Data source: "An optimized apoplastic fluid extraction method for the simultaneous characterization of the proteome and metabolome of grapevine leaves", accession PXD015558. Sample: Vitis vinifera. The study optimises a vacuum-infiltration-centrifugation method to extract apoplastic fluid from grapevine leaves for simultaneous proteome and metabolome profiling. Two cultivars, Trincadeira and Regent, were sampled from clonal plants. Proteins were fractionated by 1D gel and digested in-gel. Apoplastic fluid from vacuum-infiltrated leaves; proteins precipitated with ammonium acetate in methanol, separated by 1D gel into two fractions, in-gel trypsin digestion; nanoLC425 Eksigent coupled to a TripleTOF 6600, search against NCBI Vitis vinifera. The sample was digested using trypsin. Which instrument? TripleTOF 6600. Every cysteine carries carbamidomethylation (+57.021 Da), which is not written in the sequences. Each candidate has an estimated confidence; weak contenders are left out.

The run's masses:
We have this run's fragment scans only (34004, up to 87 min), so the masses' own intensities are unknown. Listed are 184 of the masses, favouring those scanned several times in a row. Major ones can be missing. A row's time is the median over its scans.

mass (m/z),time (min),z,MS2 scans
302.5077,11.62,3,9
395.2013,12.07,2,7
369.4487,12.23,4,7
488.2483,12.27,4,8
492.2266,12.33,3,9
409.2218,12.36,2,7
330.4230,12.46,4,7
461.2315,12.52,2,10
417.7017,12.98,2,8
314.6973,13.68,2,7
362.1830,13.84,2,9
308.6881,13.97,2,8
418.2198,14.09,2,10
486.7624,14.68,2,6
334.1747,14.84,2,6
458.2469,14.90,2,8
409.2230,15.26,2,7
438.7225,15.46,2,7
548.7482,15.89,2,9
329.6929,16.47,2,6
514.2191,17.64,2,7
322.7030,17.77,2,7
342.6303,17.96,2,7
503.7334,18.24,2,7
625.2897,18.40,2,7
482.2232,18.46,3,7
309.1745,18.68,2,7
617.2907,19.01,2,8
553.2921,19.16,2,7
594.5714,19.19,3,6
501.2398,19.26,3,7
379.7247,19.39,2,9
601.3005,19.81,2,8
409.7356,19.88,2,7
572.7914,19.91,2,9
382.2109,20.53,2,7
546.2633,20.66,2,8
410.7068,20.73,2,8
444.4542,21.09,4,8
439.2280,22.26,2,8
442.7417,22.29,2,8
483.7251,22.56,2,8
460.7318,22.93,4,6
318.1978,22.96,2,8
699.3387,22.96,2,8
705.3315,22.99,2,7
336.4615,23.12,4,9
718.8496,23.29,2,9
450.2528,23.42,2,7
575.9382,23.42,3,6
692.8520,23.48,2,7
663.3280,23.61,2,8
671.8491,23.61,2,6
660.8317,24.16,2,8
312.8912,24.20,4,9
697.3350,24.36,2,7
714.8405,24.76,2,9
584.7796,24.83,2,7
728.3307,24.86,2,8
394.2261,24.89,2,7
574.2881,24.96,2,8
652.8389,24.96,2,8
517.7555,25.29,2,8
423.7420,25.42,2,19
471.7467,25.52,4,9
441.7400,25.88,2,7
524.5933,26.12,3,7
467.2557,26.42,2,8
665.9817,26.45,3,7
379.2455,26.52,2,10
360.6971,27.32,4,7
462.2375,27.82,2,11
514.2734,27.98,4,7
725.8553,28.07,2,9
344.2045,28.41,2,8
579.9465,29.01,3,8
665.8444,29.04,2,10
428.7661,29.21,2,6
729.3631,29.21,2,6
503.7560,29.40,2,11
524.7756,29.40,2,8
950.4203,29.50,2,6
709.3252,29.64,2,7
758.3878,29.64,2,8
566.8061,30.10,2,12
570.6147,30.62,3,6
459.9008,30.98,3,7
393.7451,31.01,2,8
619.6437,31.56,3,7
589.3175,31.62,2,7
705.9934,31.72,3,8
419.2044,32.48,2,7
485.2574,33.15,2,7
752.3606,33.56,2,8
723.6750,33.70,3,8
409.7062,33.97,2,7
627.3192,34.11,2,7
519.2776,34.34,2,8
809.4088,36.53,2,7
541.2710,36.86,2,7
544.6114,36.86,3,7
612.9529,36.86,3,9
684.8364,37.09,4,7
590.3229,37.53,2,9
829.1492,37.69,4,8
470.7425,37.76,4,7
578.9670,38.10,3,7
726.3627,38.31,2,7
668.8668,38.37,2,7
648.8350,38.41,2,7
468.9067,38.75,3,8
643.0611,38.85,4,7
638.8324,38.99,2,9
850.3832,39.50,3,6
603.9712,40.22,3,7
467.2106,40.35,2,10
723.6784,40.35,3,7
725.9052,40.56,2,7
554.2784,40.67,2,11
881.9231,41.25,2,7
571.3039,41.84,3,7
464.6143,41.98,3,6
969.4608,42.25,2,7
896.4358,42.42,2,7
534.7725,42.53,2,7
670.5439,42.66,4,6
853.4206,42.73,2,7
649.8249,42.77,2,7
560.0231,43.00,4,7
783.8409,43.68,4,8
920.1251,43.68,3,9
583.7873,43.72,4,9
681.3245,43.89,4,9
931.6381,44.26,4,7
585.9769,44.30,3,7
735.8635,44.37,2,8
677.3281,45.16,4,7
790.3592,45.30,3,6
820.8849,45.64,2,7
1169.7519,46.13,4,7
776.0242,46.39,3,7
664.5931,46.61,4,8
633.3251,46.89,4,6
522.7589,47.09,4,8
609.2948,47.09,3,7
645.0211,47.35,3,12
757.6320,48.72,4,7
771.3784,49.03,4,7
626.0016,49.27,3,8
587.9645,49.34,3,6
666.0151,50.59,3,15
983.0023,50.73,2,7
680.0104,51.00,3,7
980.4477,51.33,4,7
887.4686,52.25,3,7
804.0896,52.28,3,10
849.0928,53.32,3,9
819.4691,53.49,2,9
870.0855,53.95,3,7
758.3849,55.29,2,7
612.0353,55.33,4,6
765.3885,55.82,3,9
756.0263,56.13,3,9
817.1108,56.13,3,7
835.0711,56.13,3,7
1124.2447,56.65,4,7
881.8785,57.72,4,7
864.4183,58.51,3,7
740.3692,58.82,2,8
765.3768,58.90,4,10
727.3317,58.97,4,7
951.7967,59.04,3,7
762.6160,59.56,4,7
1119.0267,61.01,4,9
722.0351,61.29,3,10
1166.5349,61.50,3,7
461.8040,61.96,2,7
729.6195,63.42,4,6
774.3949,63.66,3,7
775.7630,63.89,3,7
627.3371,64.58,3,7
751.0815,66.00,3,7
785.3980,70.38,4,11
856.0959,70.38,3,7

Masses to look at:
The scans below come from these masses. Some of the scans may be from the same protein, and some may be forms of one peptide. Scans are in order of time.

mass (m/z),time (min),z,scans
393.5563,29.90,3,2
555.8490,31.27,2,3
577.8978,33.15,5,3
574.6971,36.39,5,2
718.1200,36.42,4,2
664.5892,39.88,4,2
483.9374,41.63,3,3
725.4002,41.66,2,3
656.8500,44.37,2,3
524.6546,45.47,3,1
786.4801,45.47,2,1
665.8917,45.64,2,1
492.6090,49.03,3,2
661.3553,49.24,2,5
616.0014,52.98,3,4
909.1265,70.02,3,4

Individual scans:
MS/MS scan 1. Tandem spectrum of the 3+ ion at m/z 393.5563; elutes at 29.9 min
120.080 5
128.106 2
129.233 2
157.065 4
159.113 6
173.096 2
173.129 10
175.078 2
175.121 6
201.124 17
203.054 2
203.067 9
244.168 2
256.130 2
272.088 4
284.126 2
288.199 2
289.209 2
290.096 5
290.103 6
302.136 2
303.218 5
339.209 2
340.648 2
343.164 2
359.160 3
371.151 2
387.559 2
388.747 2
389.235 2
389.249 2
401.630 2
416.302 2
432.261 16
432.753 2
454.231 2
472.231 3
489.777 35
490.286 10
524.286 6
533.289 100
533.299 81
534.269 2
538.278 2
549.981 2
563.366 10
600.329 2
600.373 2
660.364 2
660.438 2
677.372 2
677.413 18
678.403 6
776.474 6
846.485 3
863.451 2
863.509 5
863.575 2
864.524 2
Peak identities: 120.080 [Imm-F]; 173.129 [a2]; 175.121 [y1]; 201.124 [b2]; 203.067 [int(SD)]; 272.088 [int(SDS-H2O)]; 284.126 [int(DSV-H2O)]; 290.103 [int(SDS)]; 302.136 [int(DSV)]; 303.218 [y2]; 339.209 [y5^2]; 387.559 [p-H2O^3]; 388.747 [y6^2]; 389.249 [y6^2 iso1]; 416.302 [y3]; 432.261 [y7^2]; 489.777 [y8^2]; 490.286 [y8^2 iso1]; 524.286 [y9-H2O^2]; 533.289 [y9^2]; 563.366 [y4]; 660.364 [y5-NH3]; 677.413 [y5]; 776.474 [y6]; 846.485 [y7-NH3]; 863.509 [y7]; 864.524 [y7 iso1]
Best candidate: ISDSVNFLKR
How sure: 99%

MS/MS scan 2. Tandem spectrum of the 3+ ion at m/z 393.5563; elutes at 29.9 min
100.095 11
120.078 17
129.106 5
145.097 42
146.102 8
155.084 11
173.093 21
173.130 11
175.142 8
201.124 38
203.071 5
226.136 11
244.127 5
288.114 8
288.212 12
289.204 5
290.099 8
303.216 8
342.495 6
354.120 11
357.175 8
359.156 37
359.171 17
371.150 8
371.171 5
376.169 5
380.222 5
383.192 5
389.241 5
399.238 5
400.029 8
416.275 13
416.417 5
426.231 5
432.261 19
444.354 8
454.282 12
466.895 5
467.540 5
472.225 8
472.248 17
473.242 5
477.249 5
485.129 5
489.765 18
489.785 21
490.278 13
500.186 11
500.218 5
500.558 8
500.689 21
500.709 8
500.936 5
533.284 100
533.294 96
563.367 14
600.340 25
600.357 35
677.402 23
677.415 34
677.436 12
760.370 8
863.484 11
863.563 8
The same precursor as scan 1 and at about the same time. The peaks in common include that scan's b2, y2, y4, y5, y7^2, y8^2 and y9^2.
Peak identities: 120.078 [Imm-F]; 173.130 [a2]; 201.124 [b2]; 290.099 [int(SDS)]; 303.216 [y2]; 380.222 [y6-NH3^2]; 432.261 [y7^2]; 489.765 [y8^2]; 533.284 [y9^2]; 563.367 [y4]; 677.415 [y5]
Best candidate: ISDSVNFLKR
How sure: 99%

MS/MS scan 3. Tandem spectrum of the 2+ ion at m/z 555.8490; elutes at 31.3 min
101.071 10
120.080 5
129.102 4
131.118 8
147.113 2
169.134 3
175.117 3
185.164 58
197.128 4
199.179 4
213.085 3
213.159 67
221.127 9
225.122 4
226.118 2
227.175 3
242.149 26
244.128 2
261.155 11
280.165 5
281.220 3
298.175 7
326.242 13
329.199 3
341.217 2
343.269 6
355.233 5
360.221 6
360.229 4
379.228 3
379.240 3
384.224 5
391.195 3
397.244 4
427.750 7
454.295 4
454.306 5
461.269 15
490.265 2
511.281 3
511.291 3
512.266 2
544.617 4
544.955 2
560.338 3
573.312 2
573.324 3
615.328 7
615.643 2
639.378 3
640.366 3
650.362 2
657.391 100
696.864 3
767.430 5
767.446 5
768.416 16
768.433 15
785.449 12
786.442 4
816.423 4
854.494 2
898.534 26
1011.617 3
Peak identities: 101.071 [Imm-Q]; 129.102 [y1-H2O]; 147.113 [y1]; 169.134 [int(PV-CO)]; 185.164 [a2]; 197.128 [int(PV)]; 199.179 [int(LL-CO)]; 213.159 [b2]; 226.118 [int(QP)]; 227.175 [int(LL)]; 242.149 [int(LQ)]; 244.128 [y2-NH3]; 261.155 [y2]; 280.165 [int(PVT-H2O)]; 298.175 [int(PVT)]; 326.242 [b3]; 329.199 [y6^2]; 355.233 [int(LLQ)]; 360.221 [y3]; 384.224 [y7-H2O^2]; 397.244 [int(PVTV)]; 461.269 [y4]; 511.281 [int(PVTVN)]; 560.338 [y5]; 639.378 [y6-H2O]; 640.366 [y6-NH3]; 657.391 [y6]; 785.449 [y7]; 786.442 [y7 iso1]; 898.534 [y8]; 1011.617 [y9]
Best candidate: VLLQPVTVNK
How sure: 99%

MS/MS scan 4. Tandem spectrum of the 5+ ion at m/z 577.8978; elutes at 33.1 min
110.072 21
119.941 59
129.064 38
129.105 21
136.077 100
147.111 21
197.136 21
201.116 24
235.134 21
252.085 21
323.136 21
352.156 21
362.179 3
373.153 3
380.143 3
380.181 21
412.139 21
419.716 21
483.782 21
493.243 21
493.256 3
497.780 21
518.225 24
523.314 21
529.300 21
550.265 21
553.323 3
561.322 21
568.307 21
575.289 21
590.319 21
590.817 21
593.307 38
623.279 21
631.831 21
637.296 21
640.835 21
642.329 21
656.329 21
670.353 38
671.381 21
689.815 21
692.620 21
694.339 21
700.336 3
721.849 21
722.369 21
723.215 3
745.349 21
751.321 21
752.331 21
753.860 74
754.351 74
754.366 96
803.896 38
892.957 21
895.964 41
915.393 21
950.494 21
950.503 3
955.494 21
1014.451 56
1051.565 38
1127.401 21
Peak identities: 110.072 [Imm-H]; 136.077 [Imm-Y]; 362.179 [int(TM[Oxidation]L)]; 419.716 [b8^2]; 497.780 [b10^2]; 523.314 [b5]; 529.300 [y5-CH4SO]; 575.289 [y5-H2O]; 590.319 [b12^2]; 590.817 [b12^2 iso1]; 593.307 [y5]; 631.831 [b13-H2O^2]; 640.835 [b13^2]; 670.353 [b6]; 689.815 [y14^2]; 721.849 [y16-CH4SO^2]; 745.349 [y16-NH3^2]; 753.860 [y16^2]; 754.351 [y16^2 iso1]; 754.366 [y16^2 iso1]; 1014.451 [y10]; 1051.565 [b11]
Best candidate: SKLHGFPAGVGQTVGAGGHISGGGYGTM[Oxidation]LR
How sure: 90%

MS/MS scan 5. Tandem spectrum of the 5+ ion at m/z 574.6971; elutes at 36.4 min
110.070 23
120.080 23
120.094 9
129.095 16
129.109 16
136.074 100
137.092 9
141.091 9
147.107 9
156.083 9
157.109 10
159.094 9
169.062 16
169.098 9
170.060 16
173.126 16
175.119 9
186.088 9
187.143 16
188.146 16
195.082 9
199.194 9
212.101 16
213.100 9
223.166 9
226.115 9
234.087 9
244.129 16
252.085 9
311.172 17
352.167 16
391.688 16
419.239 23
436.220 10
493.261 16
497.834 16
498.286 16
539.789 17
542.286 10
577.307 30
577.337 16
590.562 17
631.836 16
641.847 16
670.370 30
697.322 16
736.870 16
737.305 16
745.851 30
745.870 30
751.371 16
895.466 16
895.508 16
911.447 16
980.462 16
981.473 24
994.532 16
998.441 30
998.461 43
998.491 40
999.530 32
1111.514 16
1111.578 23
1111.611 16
Compared with scan 4, this peptide measures about 16.00 Da lighter. Moved by the same mass, divided by the ion's charge: that scan's y5 to 577.307, y10 to 998.461, y16^2 to 745.870.
Peak identities: 110.070 [Imm-H]; 120.080 [Imm-F]; 136.074 [Imm-Y]; 157.109 [y1-H2O]; 169.098 [int(PA)]; 175.119 [y1]; 186.088 [int(GQ)]; 188.146 [a2]; 226.115 [int(PAG)]; 419.239 [y3]; 577.307 [y5]; 631.836 [b13-H2O^2]; 670.370 [b6]; 736.870 [y16-H2O^2]; 745.870 [y16^2]; 895.466 [b9]; 911.447 [y9]; 980.462 [y10-H2O]; 981.473 [y10-NH3]; 994.532 [b10]; 998.461 [y10]; 999.530 [b22-H2O^2]; 1111.578 [y11]
Best candidate: SKLHGFPAGVGQTVGAGGHISGGGYGTMLR
How sure: 90%

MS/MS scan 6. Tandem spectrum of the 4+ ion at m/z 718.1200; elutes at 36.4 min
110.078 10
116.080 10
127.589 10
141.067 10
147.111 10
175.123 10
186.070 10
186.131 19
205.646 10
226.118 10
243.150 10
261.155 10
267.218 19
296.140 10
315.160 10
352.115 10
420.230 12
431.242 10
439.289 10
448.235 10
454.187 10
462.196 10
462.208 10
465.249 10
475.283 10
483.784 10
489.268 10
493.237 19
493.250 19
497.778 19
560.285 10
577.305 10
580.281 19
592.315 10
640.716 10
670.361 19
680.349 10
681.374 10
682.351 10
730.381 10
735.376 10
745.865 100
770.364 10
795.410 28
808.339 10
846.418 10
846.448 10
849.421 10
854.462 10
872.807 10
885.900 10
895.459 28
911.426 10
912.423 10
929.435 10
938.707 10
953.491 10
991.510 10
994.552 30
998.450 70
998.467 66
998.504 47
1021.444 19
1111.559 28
The same neutral mass as scan 5, in a different charge state and at about the same time. Shared peaks include scan 5's b9, b10, y1, y5, y9, y10, y11 and y16^2.
Peak identities: 175.123 [y1]; 226.118 [int(PAG)]; 448.235 [b9^2]; 489.268 [b10-NH3^2]; 497.778 [b10^2]; 560.285 [y5-NH3]; 577.305 [y5]; 670.361 [b6]; 681.374 [b14-H2O^2]; 745.865 [y16^2]; 795.410 [y17^2]; 895.459 [b9]; 911.426 [y9]; 912.423 [y9 iso1]; 929.435 [y20-H2O^2]; 994.552 [b10]; 998.467 [y10]; 1111.559 [y11]
Best candidate: SKLHGFPAGVGQTVGAGGHISGGGYGTMLR
How sure: 90%

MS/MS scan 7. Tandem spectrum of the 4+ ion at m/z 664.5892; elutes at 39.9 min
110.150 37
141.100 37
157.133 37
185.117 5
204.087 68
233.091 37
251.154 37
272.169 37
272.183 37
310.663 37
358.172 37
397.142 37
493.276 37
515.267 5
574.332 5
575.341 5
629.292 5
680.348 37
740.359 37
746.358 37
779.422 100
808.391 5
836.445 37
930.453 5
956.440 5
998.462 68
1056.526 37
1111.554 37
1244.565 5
Peak identities: 251.154 [b2]; 515.267 [b17^3]; 680.348 [b7]; 740.359 [y6]; 779.422 [b8]; 836.445 [b9]; 998.462 [y10]; 1111.554 [y11]
Best candidate: LHGFPAGVGQTVGAGGHISGGGYGTMLR isolated at M+1
How sure: 90%

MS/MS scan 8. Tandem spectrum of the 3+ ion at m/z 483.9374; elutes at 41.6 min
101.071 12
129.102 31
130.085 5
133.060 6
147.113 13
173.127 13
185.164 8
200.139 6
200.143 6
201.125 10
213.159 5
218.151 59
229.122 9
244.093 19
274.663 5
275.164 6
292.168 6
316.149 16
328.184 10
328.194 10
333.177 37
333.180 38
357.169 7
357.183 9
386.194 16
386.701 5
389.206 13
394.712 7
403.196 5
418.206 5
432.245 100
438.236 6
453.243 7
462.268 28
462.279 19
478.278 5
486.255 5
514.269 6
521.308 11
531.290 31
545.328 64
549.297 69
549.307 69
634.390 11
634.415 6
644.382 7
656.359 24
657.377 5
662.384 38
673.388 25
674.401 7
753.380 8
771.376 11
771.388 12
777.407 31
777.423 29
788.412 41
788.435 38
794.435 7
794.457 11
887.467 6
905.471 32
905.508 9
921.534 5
Peak identities: 101.071 [Imm-Q]; 129.102 [y1-H2O]; 130.085 [y1-NH3]; 147.113 [y1]; 185.164 [int(LV-CO)]; 200.139 [y2-H2O]; 201.125 [y2-NH3]; 213.159 [int(LV)]; 218.151 [y2]; 229.122 [int(ID)]; 244.093 [int(DQ)]; 292.168 [b2]; 316.149 [y3-NH3]; 328.184 [int(LVD)]; 328.194 [y6-H2O^2]; 333.177 [y3]; 357.183 [int(IDQ)]; 386.194 [y7-NH3^2]; 386.701 [y7-NH3^2 iso1]; 389.206 [b7^2]; 394.712 [y7^2]; 432.245 [y4]; 453.243 [b8^2]; 462.268 [b4]; 486.255 [y9-NH3^2]; 521.308 [a5]; 531.290 [b5-H2O]; 545.328 [y5]; 549.307 [b5]; 634.390 [a6]; 644.382 [b6-H2O]; 656.359 [y6-NH3]; 662.384 [b6]; 673.388 [y6]; 674.401 [y6 iso1]; 771.388 [y7-NH3]; 777.407 [b7]; 788.412 [y7]; 887.467 [b8-H2O]; 905.471 [b8]
Best candidate: KYGLSIDQLVDAK
How sure: 99%

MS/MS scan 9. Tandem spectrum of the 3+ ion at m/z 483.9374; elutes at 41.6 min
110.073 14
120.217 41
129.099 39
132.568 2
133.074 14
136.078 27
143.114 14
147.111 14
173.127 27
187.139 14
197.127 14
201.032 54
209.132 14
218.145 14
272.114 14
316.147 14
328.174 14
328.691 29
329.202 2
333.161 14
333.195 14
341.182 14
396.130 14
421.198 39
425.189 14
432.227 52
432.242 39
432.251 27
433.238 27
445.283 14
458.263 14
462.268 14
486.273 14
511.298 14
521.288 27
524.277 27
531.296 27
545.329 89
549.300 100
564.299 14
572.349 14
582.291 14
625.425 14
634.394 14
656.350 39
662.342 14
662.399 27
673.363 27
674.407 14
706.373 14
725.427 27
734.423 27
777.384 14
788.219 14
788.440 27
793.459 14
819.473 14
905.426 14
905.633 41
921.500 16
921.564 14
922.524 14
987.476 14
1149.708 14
Same precursor as scan 8 and at about the same time. Recurring here: that scan's b4, b5, b6, y1, y2, y4 and y5.
Peak identities: 129.099 [y1-H2O]; 136.078 [Imm-Y]; 147.111 [y1]; 218.145 [y2]; 316.147 [y3-NH3]; 328.691 [y6-NH3^2]; 333.161 [y3]; 421.198 [int(YGLS)]; 432.242 [y4]; 462.268 [b4]; 486.273 [y9-NH3^2]; 531.296 [b5-H2O]; 545.329 [y5]; 549.300 [b5]; 634.394 [a6]; 656.350 [y6-NH3]; 662.399 [b6]; 673.363 [y6]; 777.384 [b7]; 788.440 [y7]
Best candidate: KYGLSIDQLVDAK
How sure: 99%

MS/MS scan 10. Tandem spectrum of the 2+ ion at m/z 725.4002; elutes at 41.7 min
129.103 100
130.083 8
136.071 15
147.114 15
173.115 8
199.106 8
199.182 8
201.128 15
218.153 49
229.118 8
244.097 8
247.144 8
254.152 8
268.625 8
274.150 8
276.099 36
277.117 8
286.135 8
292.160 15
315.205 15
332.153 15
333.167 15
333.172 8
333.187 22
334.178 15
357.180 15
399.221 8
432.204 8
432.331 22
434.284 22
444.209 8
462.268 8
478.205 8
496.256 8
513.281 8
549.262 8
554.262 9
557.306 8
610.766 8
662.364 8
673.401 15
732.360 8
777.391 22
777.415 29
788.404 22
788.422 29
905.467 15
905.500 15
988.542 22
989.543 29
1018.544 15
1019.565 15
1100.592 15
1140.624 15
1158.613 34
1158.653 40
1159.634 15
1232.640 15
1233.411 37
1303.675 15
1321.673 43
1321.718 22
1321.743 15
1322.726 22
The same neutral mass as scan 8, in a different charge state and at about the same time. Recurring here: that scan's b4, b7, b8, y1, y2, y3, y6 and y7.
Peak identities: 129.103 [y1-H2O]; 130.083 [y1-NH3]; 147.114 [y1]; 201.128 [y2-NH3]; 218.153 [y2]; 274.150 [b2-H2O]; 286.135 [int(VDA)]; 292.160 [b2]; 332.153 [b3-NH3]; 333.172 [y3]; 334.178 [int(YGL)]; 357.180 [int(IDQ)]; 399.221 [int(LVDA)]; 444.209 [int(SIDQ)]; 462.268 [b4]; 662.364 [b6]; 673.401 [y6]; 777.415 [b7]; 788.422 [y7]; 905.467 [b8]; 988.542 [y9]; 1018.544 [b9]; 1100.592 [b10-NH3]; 1140.624 [y11-H2O]; 1158.653 [y11]; 1232.640 [b11]; 1303.675 [b12]; 1321.718 [y12]; 1322.726 [y12 iso1]
Best candidate: KYGLSIDQLVDAK
How sure: 99%

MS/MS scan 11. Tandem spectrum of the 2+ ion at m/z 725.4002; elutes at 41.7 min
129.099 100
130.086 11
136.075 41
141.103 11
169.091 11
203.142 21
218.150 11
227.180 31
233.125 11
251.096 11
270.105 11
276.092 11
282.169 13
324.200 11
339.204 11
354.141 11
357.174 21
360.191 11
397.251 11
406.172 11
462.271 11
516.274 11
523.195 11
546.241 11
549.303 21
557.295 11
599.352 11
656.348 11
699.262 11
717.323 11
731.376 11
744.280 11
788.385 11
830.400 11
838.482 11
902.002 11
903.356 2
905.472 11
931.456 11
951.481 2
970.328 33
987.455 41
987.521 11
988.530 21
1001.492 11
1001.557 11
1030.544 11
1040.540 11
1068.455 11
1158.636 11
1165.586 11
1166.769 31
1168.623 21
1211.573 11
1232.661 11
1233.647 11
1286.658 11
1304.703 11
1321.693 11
Same precursor as scan 10 and at about the same time. Shared peaks include that scan's b4, b8, b11, y2, y9, y11 and y12.
Peak identities: 129.099 [y1-H2O]; 130.086 [y1-NH3]; 136.075 [Imm-Y]; 218.150 [y2]; 357.174 [int(IDQ)]; 462.271 [b4]; 549.303 [b5]; 905.472 [b8]; 988.530 [y9]; 1158.636 [y11]; 1232.661 [b11]; 1233.647 [b11 iso1]; 1286.658 [b12-NH3]; 1321.693 [y12]
Best candidate: KYGLSIDQLVDAK
How sure: 99%

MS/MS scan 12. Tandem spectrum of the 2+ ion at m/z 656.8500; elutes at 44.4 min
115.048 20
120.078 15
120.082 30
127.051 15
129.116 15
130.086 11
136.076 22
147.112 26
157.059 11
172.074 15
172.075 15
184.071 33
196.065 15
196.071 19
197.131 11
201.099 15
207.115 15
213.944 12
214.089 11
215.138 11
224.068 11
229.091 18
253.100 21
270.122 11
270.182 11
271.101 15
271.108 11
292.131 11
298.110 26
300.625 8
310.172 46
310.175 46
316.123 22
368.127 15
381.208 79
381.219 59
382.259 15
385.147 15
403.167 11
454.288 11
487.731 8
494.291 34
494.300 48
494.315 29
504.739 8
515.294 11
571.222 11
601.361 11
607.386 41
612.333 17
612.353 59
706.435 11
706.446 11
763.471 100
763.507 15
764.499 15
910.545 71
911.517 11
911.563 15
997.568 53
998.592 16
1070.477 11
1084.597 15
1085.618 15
Peak identities: 115.048 [b2]; 120.082 [Imm-F]; 130.086 [y1-NH3]; 136.076 [Imm-Y]; 147.112 [y1]; 172.074 [b3]; 201.099 [a4]; 229.091 [b4]; 270.182 [int(GVI)]; 292.131 [int(SFG)]; 298.110 [b5-H2O]; 310.175 [y2]; 316.123 [b5]; 381.208 [y3]; 385.147 [b6-H2O]; 403.167 [b6]; 494.300 [y4]; 607.386 [y5]; 706.446 [y6]; 763.471 [y7]; 910.545 [y8]; 911.563 [y8 iso1]; 997.568 [y9]; 1084.597 [y10]; 1085.618 [y10 iso1]
Best candidate: GGGGSSFGVILAYK
How sure: 99%

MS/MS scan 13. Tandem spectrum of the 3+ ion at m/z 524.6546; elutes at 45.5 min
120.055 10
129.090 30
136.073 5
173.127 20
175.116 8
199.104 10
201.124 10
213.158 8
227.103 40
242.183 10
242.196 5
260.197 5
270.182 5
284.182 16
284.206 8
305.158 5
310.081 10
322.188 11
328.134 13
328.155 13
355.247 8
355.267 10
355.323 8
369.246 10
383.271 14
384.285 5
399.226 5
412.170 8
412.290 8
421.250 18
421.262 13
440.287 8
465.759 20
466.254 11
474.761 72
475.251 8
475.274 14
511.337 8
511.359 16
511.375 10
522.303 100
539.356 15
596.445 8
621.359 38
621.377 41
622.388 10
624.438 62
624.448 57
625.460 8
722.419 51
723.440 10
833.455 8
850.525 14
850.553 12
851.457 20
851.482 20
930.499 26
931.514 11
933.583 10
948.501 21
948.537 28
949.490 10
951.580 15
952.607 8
Peak identities: 173.127 [int(TV-CO)]; 175.116 [y1]; 199.104 [int(PE-CO)]; 201.124 [int(TV)]; 213.158 [int(LV)]; 227.103 [int(PE)]; 242.183 [b2]; 270.182 [int(VAV)]; 305.158 [y2-NH3]; 322.188 [y2]; 328.155 [int(PET)]; 355.267 [b3]; 383.271 [int(LVAV)]; 412.290 [int(KLVA)]; 421.262 [y3]; 465.759 [y8-H2O^2]; 466.254 [y8-NH3^2]; 474.761 [y8^2]; 522.303 [y4]; 596.445 [a6]; 621.377 [y5]; 622.388 [y5 iso1]; 624.448 [b6]; 625.460 [b6 iso1]; 722.419 [y6]; 833.455 [y7-H2O]; 850.553 [b8]; 851.457 [y7]; 930.499 [y8-H2O]; 931.514 [y8-NH3]; 933.583 [b9-H2O]; 948.501 [y8]; 949.490 [y8 iso1]; 951.580 [b9]
Best candidate: IKLVAVPETVTVFR
How sure: 99%

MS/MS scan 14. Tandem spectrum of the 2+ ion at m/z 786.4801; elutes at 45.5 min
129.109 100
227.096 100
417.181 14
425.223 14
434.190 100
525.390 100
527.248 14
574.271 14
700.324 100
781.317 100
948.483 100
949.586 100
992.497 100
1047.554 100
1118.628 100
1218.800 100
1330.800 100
Peak identities: 525.390 [b5]; 948.483 [y8]; 1047.554 [y9]; 1118.628 [y10]; 1330.800 [y12]
Best candidate: IKLVAVPETVTVFR
How sure: 90%

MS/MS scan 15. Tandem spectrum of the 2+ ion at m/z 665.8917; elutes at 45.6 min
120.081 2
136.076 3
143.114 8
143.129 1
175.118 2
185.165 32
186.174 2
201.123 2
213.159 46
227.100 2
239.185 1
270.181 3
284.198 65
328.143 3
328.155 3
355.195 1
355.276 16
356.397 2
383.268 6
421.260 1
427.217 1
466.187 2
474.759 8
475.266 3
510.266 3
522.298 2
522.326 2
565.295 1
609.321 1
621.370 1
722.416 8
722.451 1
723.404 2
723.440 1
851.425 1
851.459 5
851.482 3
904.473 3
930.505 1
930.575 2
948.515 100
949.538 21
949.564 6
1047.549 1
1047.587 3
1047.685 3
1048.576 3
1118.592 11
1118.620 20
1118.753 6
Relative to scan 13, the neutral mass is about 241.17 Da lighter. The peaks in common include that scan's y1, y3, y4, y5, y6, y7, y8 and y8^2. Shifted by that mass: scan 13's b6 to 383.268 (b4 here).
Peak identities: 120.081 [Imm-F]; 175.118 [y1]; 185.165 [a2]; 201.123 [int(TV)]; 213.159 [b2]; 227.100 [int(PE)]; 270.181 [int(VAV)]; 284.198 [b3]; 328.155 [int(PET)]; 355.276 [a4]; 383.268 [b4]; 421.260 [y3]; 427.217 [int(VPET)]; 474.759 [y8^2]; 475.266 [y8^2 iso1]; 522.298 [y4]; 621.370 [y5]; 722.416 [y6]; 851.459 [y7]; 930.505 [y8-H2O]; 948.515 [y8]; 1047.587 [y9]; 1048.576 [y9 iso1]; 1118.620 [y10]
Best candidate: LVAVPETVTVFR
How sure: 99%

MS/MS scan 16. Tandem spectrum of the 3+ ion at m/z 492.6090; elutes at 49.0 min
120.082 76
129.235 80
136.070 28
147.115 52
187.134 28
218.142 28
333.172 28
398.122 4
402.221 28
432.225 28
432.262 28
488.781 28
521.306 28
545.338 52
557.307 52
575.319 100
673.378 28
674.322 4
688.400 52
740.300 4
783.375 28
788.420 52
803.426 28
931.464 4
Against scan 8, this peptide measures about 26.01 Da heavier. The peaks in common include that scan's y1, y3, y5, y6 and y7. Moved by the same mass, divided by the ion's charge: that scan's b5 to 575.319, b6 to 688.400, b7 to 803.426, b7^2 to 402.221, b8 to 931.464.
Peak identities: 147.115 [y1]; 218.142 [y2]; 333.172 [y3]; 402.221 [b7^2]; 432.262 [y4]; 545.338 [y5]; 557.307 [b5-H2O]; 575.319 [b5]; 673.378 [y6]; 688.400 [b6]; 788.420 [y7]; 803.426 [b7]; 931.464 [b8]
Best candidate: [Delta:H(2)C(2)]-KYGLSIDQLVDAK
How sure: 85%

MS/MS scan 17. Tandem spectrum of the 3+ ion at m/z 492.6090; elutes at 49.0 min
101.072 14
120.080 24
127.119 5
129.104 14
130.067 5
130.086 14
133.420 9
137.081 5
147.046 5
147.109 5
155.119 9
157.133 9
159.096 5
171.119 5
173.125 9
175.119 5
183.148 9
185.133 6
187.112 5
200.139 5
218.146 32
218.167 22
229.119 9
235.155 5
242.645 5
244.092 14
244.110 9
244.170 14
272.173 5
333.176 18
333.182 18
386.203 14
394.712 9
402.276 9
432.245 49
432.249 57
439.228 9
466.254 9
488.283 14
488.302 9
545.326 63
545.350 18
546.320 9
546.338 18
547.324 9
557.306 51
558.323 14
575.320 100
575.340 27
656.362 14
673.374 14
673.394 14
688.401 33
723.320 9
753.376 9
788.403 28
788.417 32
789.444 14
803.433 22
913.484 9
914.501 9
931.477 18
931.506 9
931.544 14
The same precursor as scan 16 and at about the same time. Shared peaks include scan 16's b6, b7, b8, y1, y2, y3, y5 and y7.
Peak identities: 101.072 [Imm-Q]; 127.119 [a1]; 129.104 [y1-H2O]; 130.086 [y1-NH3]; 147.109 [y1]; 155.119 [b1]; 200.139 [y2-H2O]; 218.146 [y2]; 229.119 [int(ID)]; 244.092 [int(DQ)]; 333.176 [y3]; 386.203 [y7-NH3^2]; 394.712 [y7^2]; 432.245 [y4]; 466.254 [b8^2]; 488.283 [b4]; 545.326 [y5]; 546.320 [y5 iso1]; 546.338 [y5 iso1]; 547.324 [a5]; 557.306 [b5-H2O]; 575.320 [b5]; 656.362 [y6-NH3]; 673.394 [y6]; 688.401 [b6]; 788.417 [y7]; 803.433 [b7]; 913.484 [b8-H2O]; 914.501 [b8-H2O iso1]; 931.477 [b8]
Best candidate: [Delta:H(2)C(2)]-KYGLSIDQLVDAK
How sure: 80%

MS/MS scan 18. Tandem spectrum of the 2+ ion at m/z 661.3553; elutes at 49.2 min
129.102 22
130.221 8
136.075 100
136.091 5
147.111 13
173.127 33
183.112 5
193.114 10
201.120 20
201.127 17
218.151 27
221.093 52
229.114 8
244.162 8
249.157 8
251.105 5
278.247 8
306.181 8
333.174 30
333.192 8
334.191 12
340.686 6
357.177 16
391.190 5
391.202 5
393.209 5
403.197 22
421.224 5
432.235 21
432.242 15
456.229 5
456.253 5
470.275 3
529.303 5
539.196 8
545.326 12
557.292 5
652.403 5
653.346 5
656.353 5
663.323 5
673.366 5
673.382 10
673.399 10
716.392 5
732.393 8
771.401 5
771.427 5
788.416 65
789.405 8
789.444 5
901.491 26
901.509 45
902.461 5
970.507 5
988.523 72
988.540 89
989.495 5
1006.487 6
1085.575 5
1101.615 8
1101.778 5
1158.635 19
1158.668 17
Relative to scan 10, the neutral mass is about 128.09 Da lighter. Shared peaks include that scan's y1, y2, y3, y7, y9 and y11.
Peak identities: 129.102 [y1-H2O]; 136.075 [Imm-Y]; 147.111 [y1]; 201.120 [y2-NH3]; 218.151 [y2]; 221.093 [b2]; 229.114 [int(ID)]; 306.181 [a3]; 333.174 [y3]; 357.177 [int(IDQ)]; 403.197 [b4-H2O]; 432.242 [y4]; 545.326 [y5]; 656.353 [y6-NH3]; 673.382 [y6]; 771.401 [y7-NH3]; 788.416 [y7]; 901.491 [y8]; 970.507 [y9-H2O]; 988.523 [y9]; 1101.615 [y10]; 1158.635 [y11]
Best candidate: YGLSIDQLVDAK
How sure: 99%

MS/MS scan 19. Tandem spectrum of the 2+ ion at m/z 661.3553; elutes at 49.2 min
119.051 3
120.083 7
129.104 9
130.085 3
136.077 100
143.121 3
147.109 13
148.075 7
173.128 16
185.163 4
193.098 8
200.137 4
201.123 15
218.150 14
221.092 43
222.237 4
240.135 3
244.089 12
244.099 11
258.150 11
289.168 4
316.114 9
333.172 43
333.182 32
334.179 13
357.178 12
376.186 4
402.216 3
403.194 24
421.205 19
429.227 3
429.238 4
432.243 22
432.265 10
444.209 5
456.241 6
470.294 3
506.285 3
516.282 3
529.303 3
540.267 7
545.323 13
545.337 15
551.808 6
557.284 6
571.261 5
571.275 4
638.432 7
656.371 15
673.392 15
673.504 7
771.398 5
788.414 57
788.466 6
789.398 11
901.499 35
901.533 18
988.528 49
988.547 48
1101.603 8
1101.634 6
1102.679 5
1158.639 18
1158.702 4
The same precursor as scan 18 and at about the same time. Recurring here: that scan's y4, y5, y6, y7, y8, y9, y10 and y11.
Peak identities: 129.104 [y1-H2O]; 130.085 [y1-NH3]; 136.077 [Imm-Y]; 147.109 [y1]; 193.098 [a2]; 200.137 [y2-H2O]; 201.123 [y2-NH3]; 218.150 [y2]; 221.092 [b2]; 244.089 [int(DQ)]; 333.182 [y3]; 334.179 [b3]; 357.178 [int(IDQ)]; 403.194 [b4-H2O]; 421.205 [b4]; 429.238 [int(LSID)]; 432.243 [y4]; 444.209 [int(SIDQ)]; 456.241 [int(DQLV)]; 516.282 [b5-H2O]; 545.323 [y5]; 656.371 [y6-NH3]; 673.392 [y6]; 771.398 [y7-NH3]; 788.414 [y7]; 901.499 [y8]; 988.528 [y9]; 1101.603 [y10]; 1158.639 [y11]
Best candidate: YGLSIDQLVDAK
How sure: 99%

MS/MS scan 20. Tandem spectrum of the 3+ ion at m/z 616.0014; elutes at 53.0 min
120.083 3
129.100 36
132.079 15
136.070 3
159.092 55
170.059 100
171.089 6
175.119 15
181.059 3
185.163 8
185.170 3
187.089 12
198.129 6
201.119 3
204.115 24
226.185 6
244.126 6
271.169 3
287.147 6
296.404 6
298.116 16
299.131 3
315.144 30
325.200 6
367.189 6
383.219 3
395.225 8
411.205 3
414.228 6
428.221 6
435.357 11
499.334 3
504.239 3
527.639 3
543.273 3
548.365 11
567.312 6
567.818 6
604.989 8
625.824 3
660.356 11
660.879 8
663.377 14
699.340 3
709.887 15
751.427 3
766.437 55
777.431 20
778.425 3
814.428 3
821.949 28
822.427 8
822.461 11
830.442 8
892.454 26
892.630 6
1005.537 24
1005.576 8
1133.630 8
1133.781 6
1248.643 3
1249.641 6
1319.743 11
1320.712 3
Peak identities: 120.083 [Imm-F]; 159.092 [Imm-W]; 175.119 [y1]; 244.126 [int(DK)]; 271.169 [y2-NH3]; 287.147 [a2]; 298.116 [b2-NH3]; 315.144 [b2]; 411.205 [b3-NH3]; 428.221 [b3]; 548.365 [y4]; 567.312 [y9^2]; 567.818 [y9^2 iso1]; 660.356 [y11^2]; 663.377 [y5]; 709.887 [y12^2]; 766.437 [y13^2]; 777.431 [y6]; 778.425 [y6 iso1]; 821.949 [y14-NH3^2]; 822.461 [y14-NH3^2 iso1]; 830.442 [y14^2]; 892.454 [y7]; 1005.537 [y8]; 1133.630 [y9]; 1248.643 [y10]; 1319.743 [y11]
Best candidate: WQLVADKIDNDLFIR
How sure: 99%

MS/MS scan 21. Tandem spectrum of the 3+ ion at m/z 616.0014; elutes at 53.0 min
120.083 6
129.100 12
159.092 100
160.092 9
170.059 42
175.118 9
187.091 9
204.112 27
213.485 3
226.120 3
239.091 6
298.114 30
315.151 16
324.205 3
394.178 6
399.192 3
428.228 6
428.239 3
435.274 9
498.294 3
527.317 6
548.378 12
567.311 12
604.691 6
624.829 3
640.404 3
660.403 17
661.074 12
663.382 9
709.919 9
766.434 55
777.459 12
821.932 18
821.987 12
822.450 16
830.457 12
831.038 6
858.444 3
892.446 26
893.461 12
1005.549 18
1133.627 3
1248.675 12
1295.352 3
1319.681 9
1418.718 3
The same precursor as scan 20 and at about the same time. Recurring here: that scan's y1, y5, y7, y8, y9, y9^2, y13^2 and y14^2.
Peak identities: 120.083 [Imm-F]; 159.092 [Imm-W]; 160.092 [Imm-W iso1]; 175.118 [y1]; 298.114 [b2-NH3]; 315.151 [b2]; 428.228 [b3]; 435.274 [y3]; 527.317 [b4]; 567.311 [y9^2]; 624.829 [y10^2]; 663.382 [y5]; 766.434 [y13^2]; 821.932 [y14-NH3^2]; 830.457 [y14^2]; 892.446 [y7]; 893.461 [y7 iso1]; 1005.549 [y8]; 1133.627 [y9]; 1248.675 [y10]; 1319.681 [y11]; 1418.718 [y12]
Best candidate: WQLVADKIDNDLFIR
How sure: 99%

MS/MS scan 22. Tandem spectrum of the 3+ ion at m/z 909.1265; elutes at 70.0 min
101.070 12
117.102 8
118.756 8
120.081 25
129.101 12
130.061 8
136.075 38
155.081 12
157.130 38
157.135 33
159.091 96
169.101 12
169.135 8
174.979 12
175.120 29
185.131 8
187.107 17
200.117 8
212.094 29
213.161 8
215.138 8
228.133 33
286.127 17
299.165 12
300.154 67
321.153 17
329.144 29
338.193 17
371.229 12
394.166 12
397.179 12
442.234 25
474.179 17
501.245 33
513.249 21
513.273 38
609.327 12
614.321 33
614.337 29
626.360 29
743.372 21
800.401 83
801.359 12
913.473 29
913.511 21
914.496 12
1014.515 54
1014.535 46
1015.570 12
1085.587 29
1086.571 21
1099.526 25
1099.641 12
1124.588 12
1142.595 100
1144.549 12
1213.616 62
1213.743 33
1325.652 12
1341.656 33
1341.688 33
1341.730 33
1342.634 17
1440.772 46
Peak identities: 101.070 [Imm-Q]; 136.075 [Imm-Y]; 157.135 [a2]; 159.091 [Imm-W]; 175.120 [y1]; 185.131 [b2]; 215.138 [int(TL)]; 228.133 [int(NI)]; 299.165 [y4-NH3^2]; 300.154 [b3]; 321.153 [y2-NH3]; 329.144 [int(DVN)]; 338.193 [y2]; 442.234 [int(IDVN)]; 501.245 [y3]; 513.273 [b5]; 609.327 [b6-NH3]; 614.337 [y4]; 626.360 [b6]; 743.372 [y5]; 800.401 [y6]; 913.473 [y7]; 1014.535 [y8]; 1085.587 [y9]; 1099.526 [b11]; 1124.588 [y10-H2O]; 1142.595 [y10]; 1213.616 [y11]; 1341.688 [y12]; 1440.772 [y13]
Best candidate: AIDVNIGDETAWVQAGATLGELYYR
How sure: 99%

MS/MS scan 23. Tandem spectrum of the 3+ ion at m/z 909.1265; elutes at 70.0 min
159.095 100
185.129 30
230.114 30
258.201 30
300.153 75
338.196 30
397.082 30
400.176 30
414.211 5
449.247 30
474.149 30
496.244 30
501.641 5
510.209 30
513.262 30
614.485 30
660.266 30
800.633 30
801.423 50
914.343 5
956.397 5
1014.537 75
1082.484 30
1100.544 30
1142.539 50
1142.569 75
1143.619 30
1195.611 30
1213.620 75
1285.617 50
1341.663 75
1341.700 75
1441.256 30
Same precursor as scan 22 and at about the same time. Shared peaks include that scan's b2, b3, b5, y8, y11 and y12.
Peak identities: 185.129 [b2]; 230.114 [int(GAT)]; 300.153 [b3]; 400.176 [int(NIGD)]; 414.211 [int(WVQ)]; 496.244 [b5-NH3]; 513.262 [b5]; 1014.537 [y8]; 1082.484 [b11-NH3]; 1142.569 [y10]; 1195.611 [y11-H2O]; 1213.620 [y11]; 1285.617 [b12]; 1341.663 [y12]
Best candidate: AIDVNIGDETAWVQAGATLGELYYR
How sure: 90%

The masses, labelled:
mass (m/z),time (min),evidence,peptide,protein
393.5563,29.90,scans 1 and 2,ISDSVNFLKR,a variant or close relative of FAD-binding PCMH-type domain-containing protein (A0ABY9CR65)
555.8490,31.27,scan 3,VLLQPVTVNK,FAD-binding PCMH-type domain-containing protein (A0ABY9CR65)
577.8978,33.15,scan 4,SKLHGFPAGVGQTVGAGGHISGGGYGTM[Oxidation]LR,FAD-binding PCMH-type domain-containing protein (A0ABY9CR65)
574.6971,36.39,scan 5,SKLHGFPAGVGQTVGAGGHISGGGYGTMLR,FAD-binding PCMH-type domain-containing protein (A0ABY9CR65)
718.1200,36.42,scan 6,SKLHGFPAGVGQTVGAGGHISGGGYGTMLR,FAD-binding PCMH-type domain-containing protein (A0ABY9CR65)
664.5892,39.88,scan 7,LHGFPAGVGQTVGAGGHISGGGYGTMLR isolated at M+1,FAD-binding PCMH-type domain-containing protein (A0ABY9CR65)
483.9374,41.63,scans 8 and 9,KYGLSIDQLVDAK,FAD-binding PCMH-type domain-containing protein (A0ABY9CR65)
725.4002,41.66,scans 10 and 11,KYGLSIDQLVDAK,FAD-binding PCMH-type domain-containing protein (A0ABY9CR65)
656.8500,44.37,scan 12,GGGGSSFGVILAYK,FAD-binding PCMH-type domain-containing protein (A0ABY9CR65)
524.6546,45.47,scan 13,IKLVAVPETVTVFR,FAD-binding PCMH-type domain-containing protein (A0ABY9CR65)
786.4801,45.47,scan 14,IKLVAVPETVTVFR,FAD-binding PCMH-type domain-containing protein (A0ABY9CR65)
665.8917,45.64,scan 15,LVAVPETVTVFR,FAD-binding PCMH-type domain-containing protein (A0ABY9CR65)
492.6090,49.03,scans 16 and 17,[Delta:H(2)C(2)]-KYGLSIDQLVDAK,FAD-binding PCMH-type domain-containing protein (A0ABY9CR65)
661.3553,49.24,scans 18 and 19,YGLSIDQLVDAK,FAD-binding PCMH-type domain-containing protein (A0ABY9CR65)
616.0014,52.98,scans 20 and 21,WQLVADKIDNDLFIR,FAD-binding PCMH-type domain-containing protein (A0ABY9CR65)
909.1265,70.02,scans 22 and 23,AIDVNIGDETAWVQAGATLGELYYR,FAD-binding PCMH-type domain-containing protein (A0ABY9CR65)

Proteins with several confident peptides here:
- Scans 1, 2, 3, 4, 5, 6, 7, 8, 9, 10, 11, 12, 13, 14, 15, 16, 18, 19, 20, 21, 22 and 23: 11 peptides of FAD-binding PCMH-type domain-containing protein (VitviT2T_015637, A0ABY9CR65) or of its close relatives. Scan 17 may belong here too.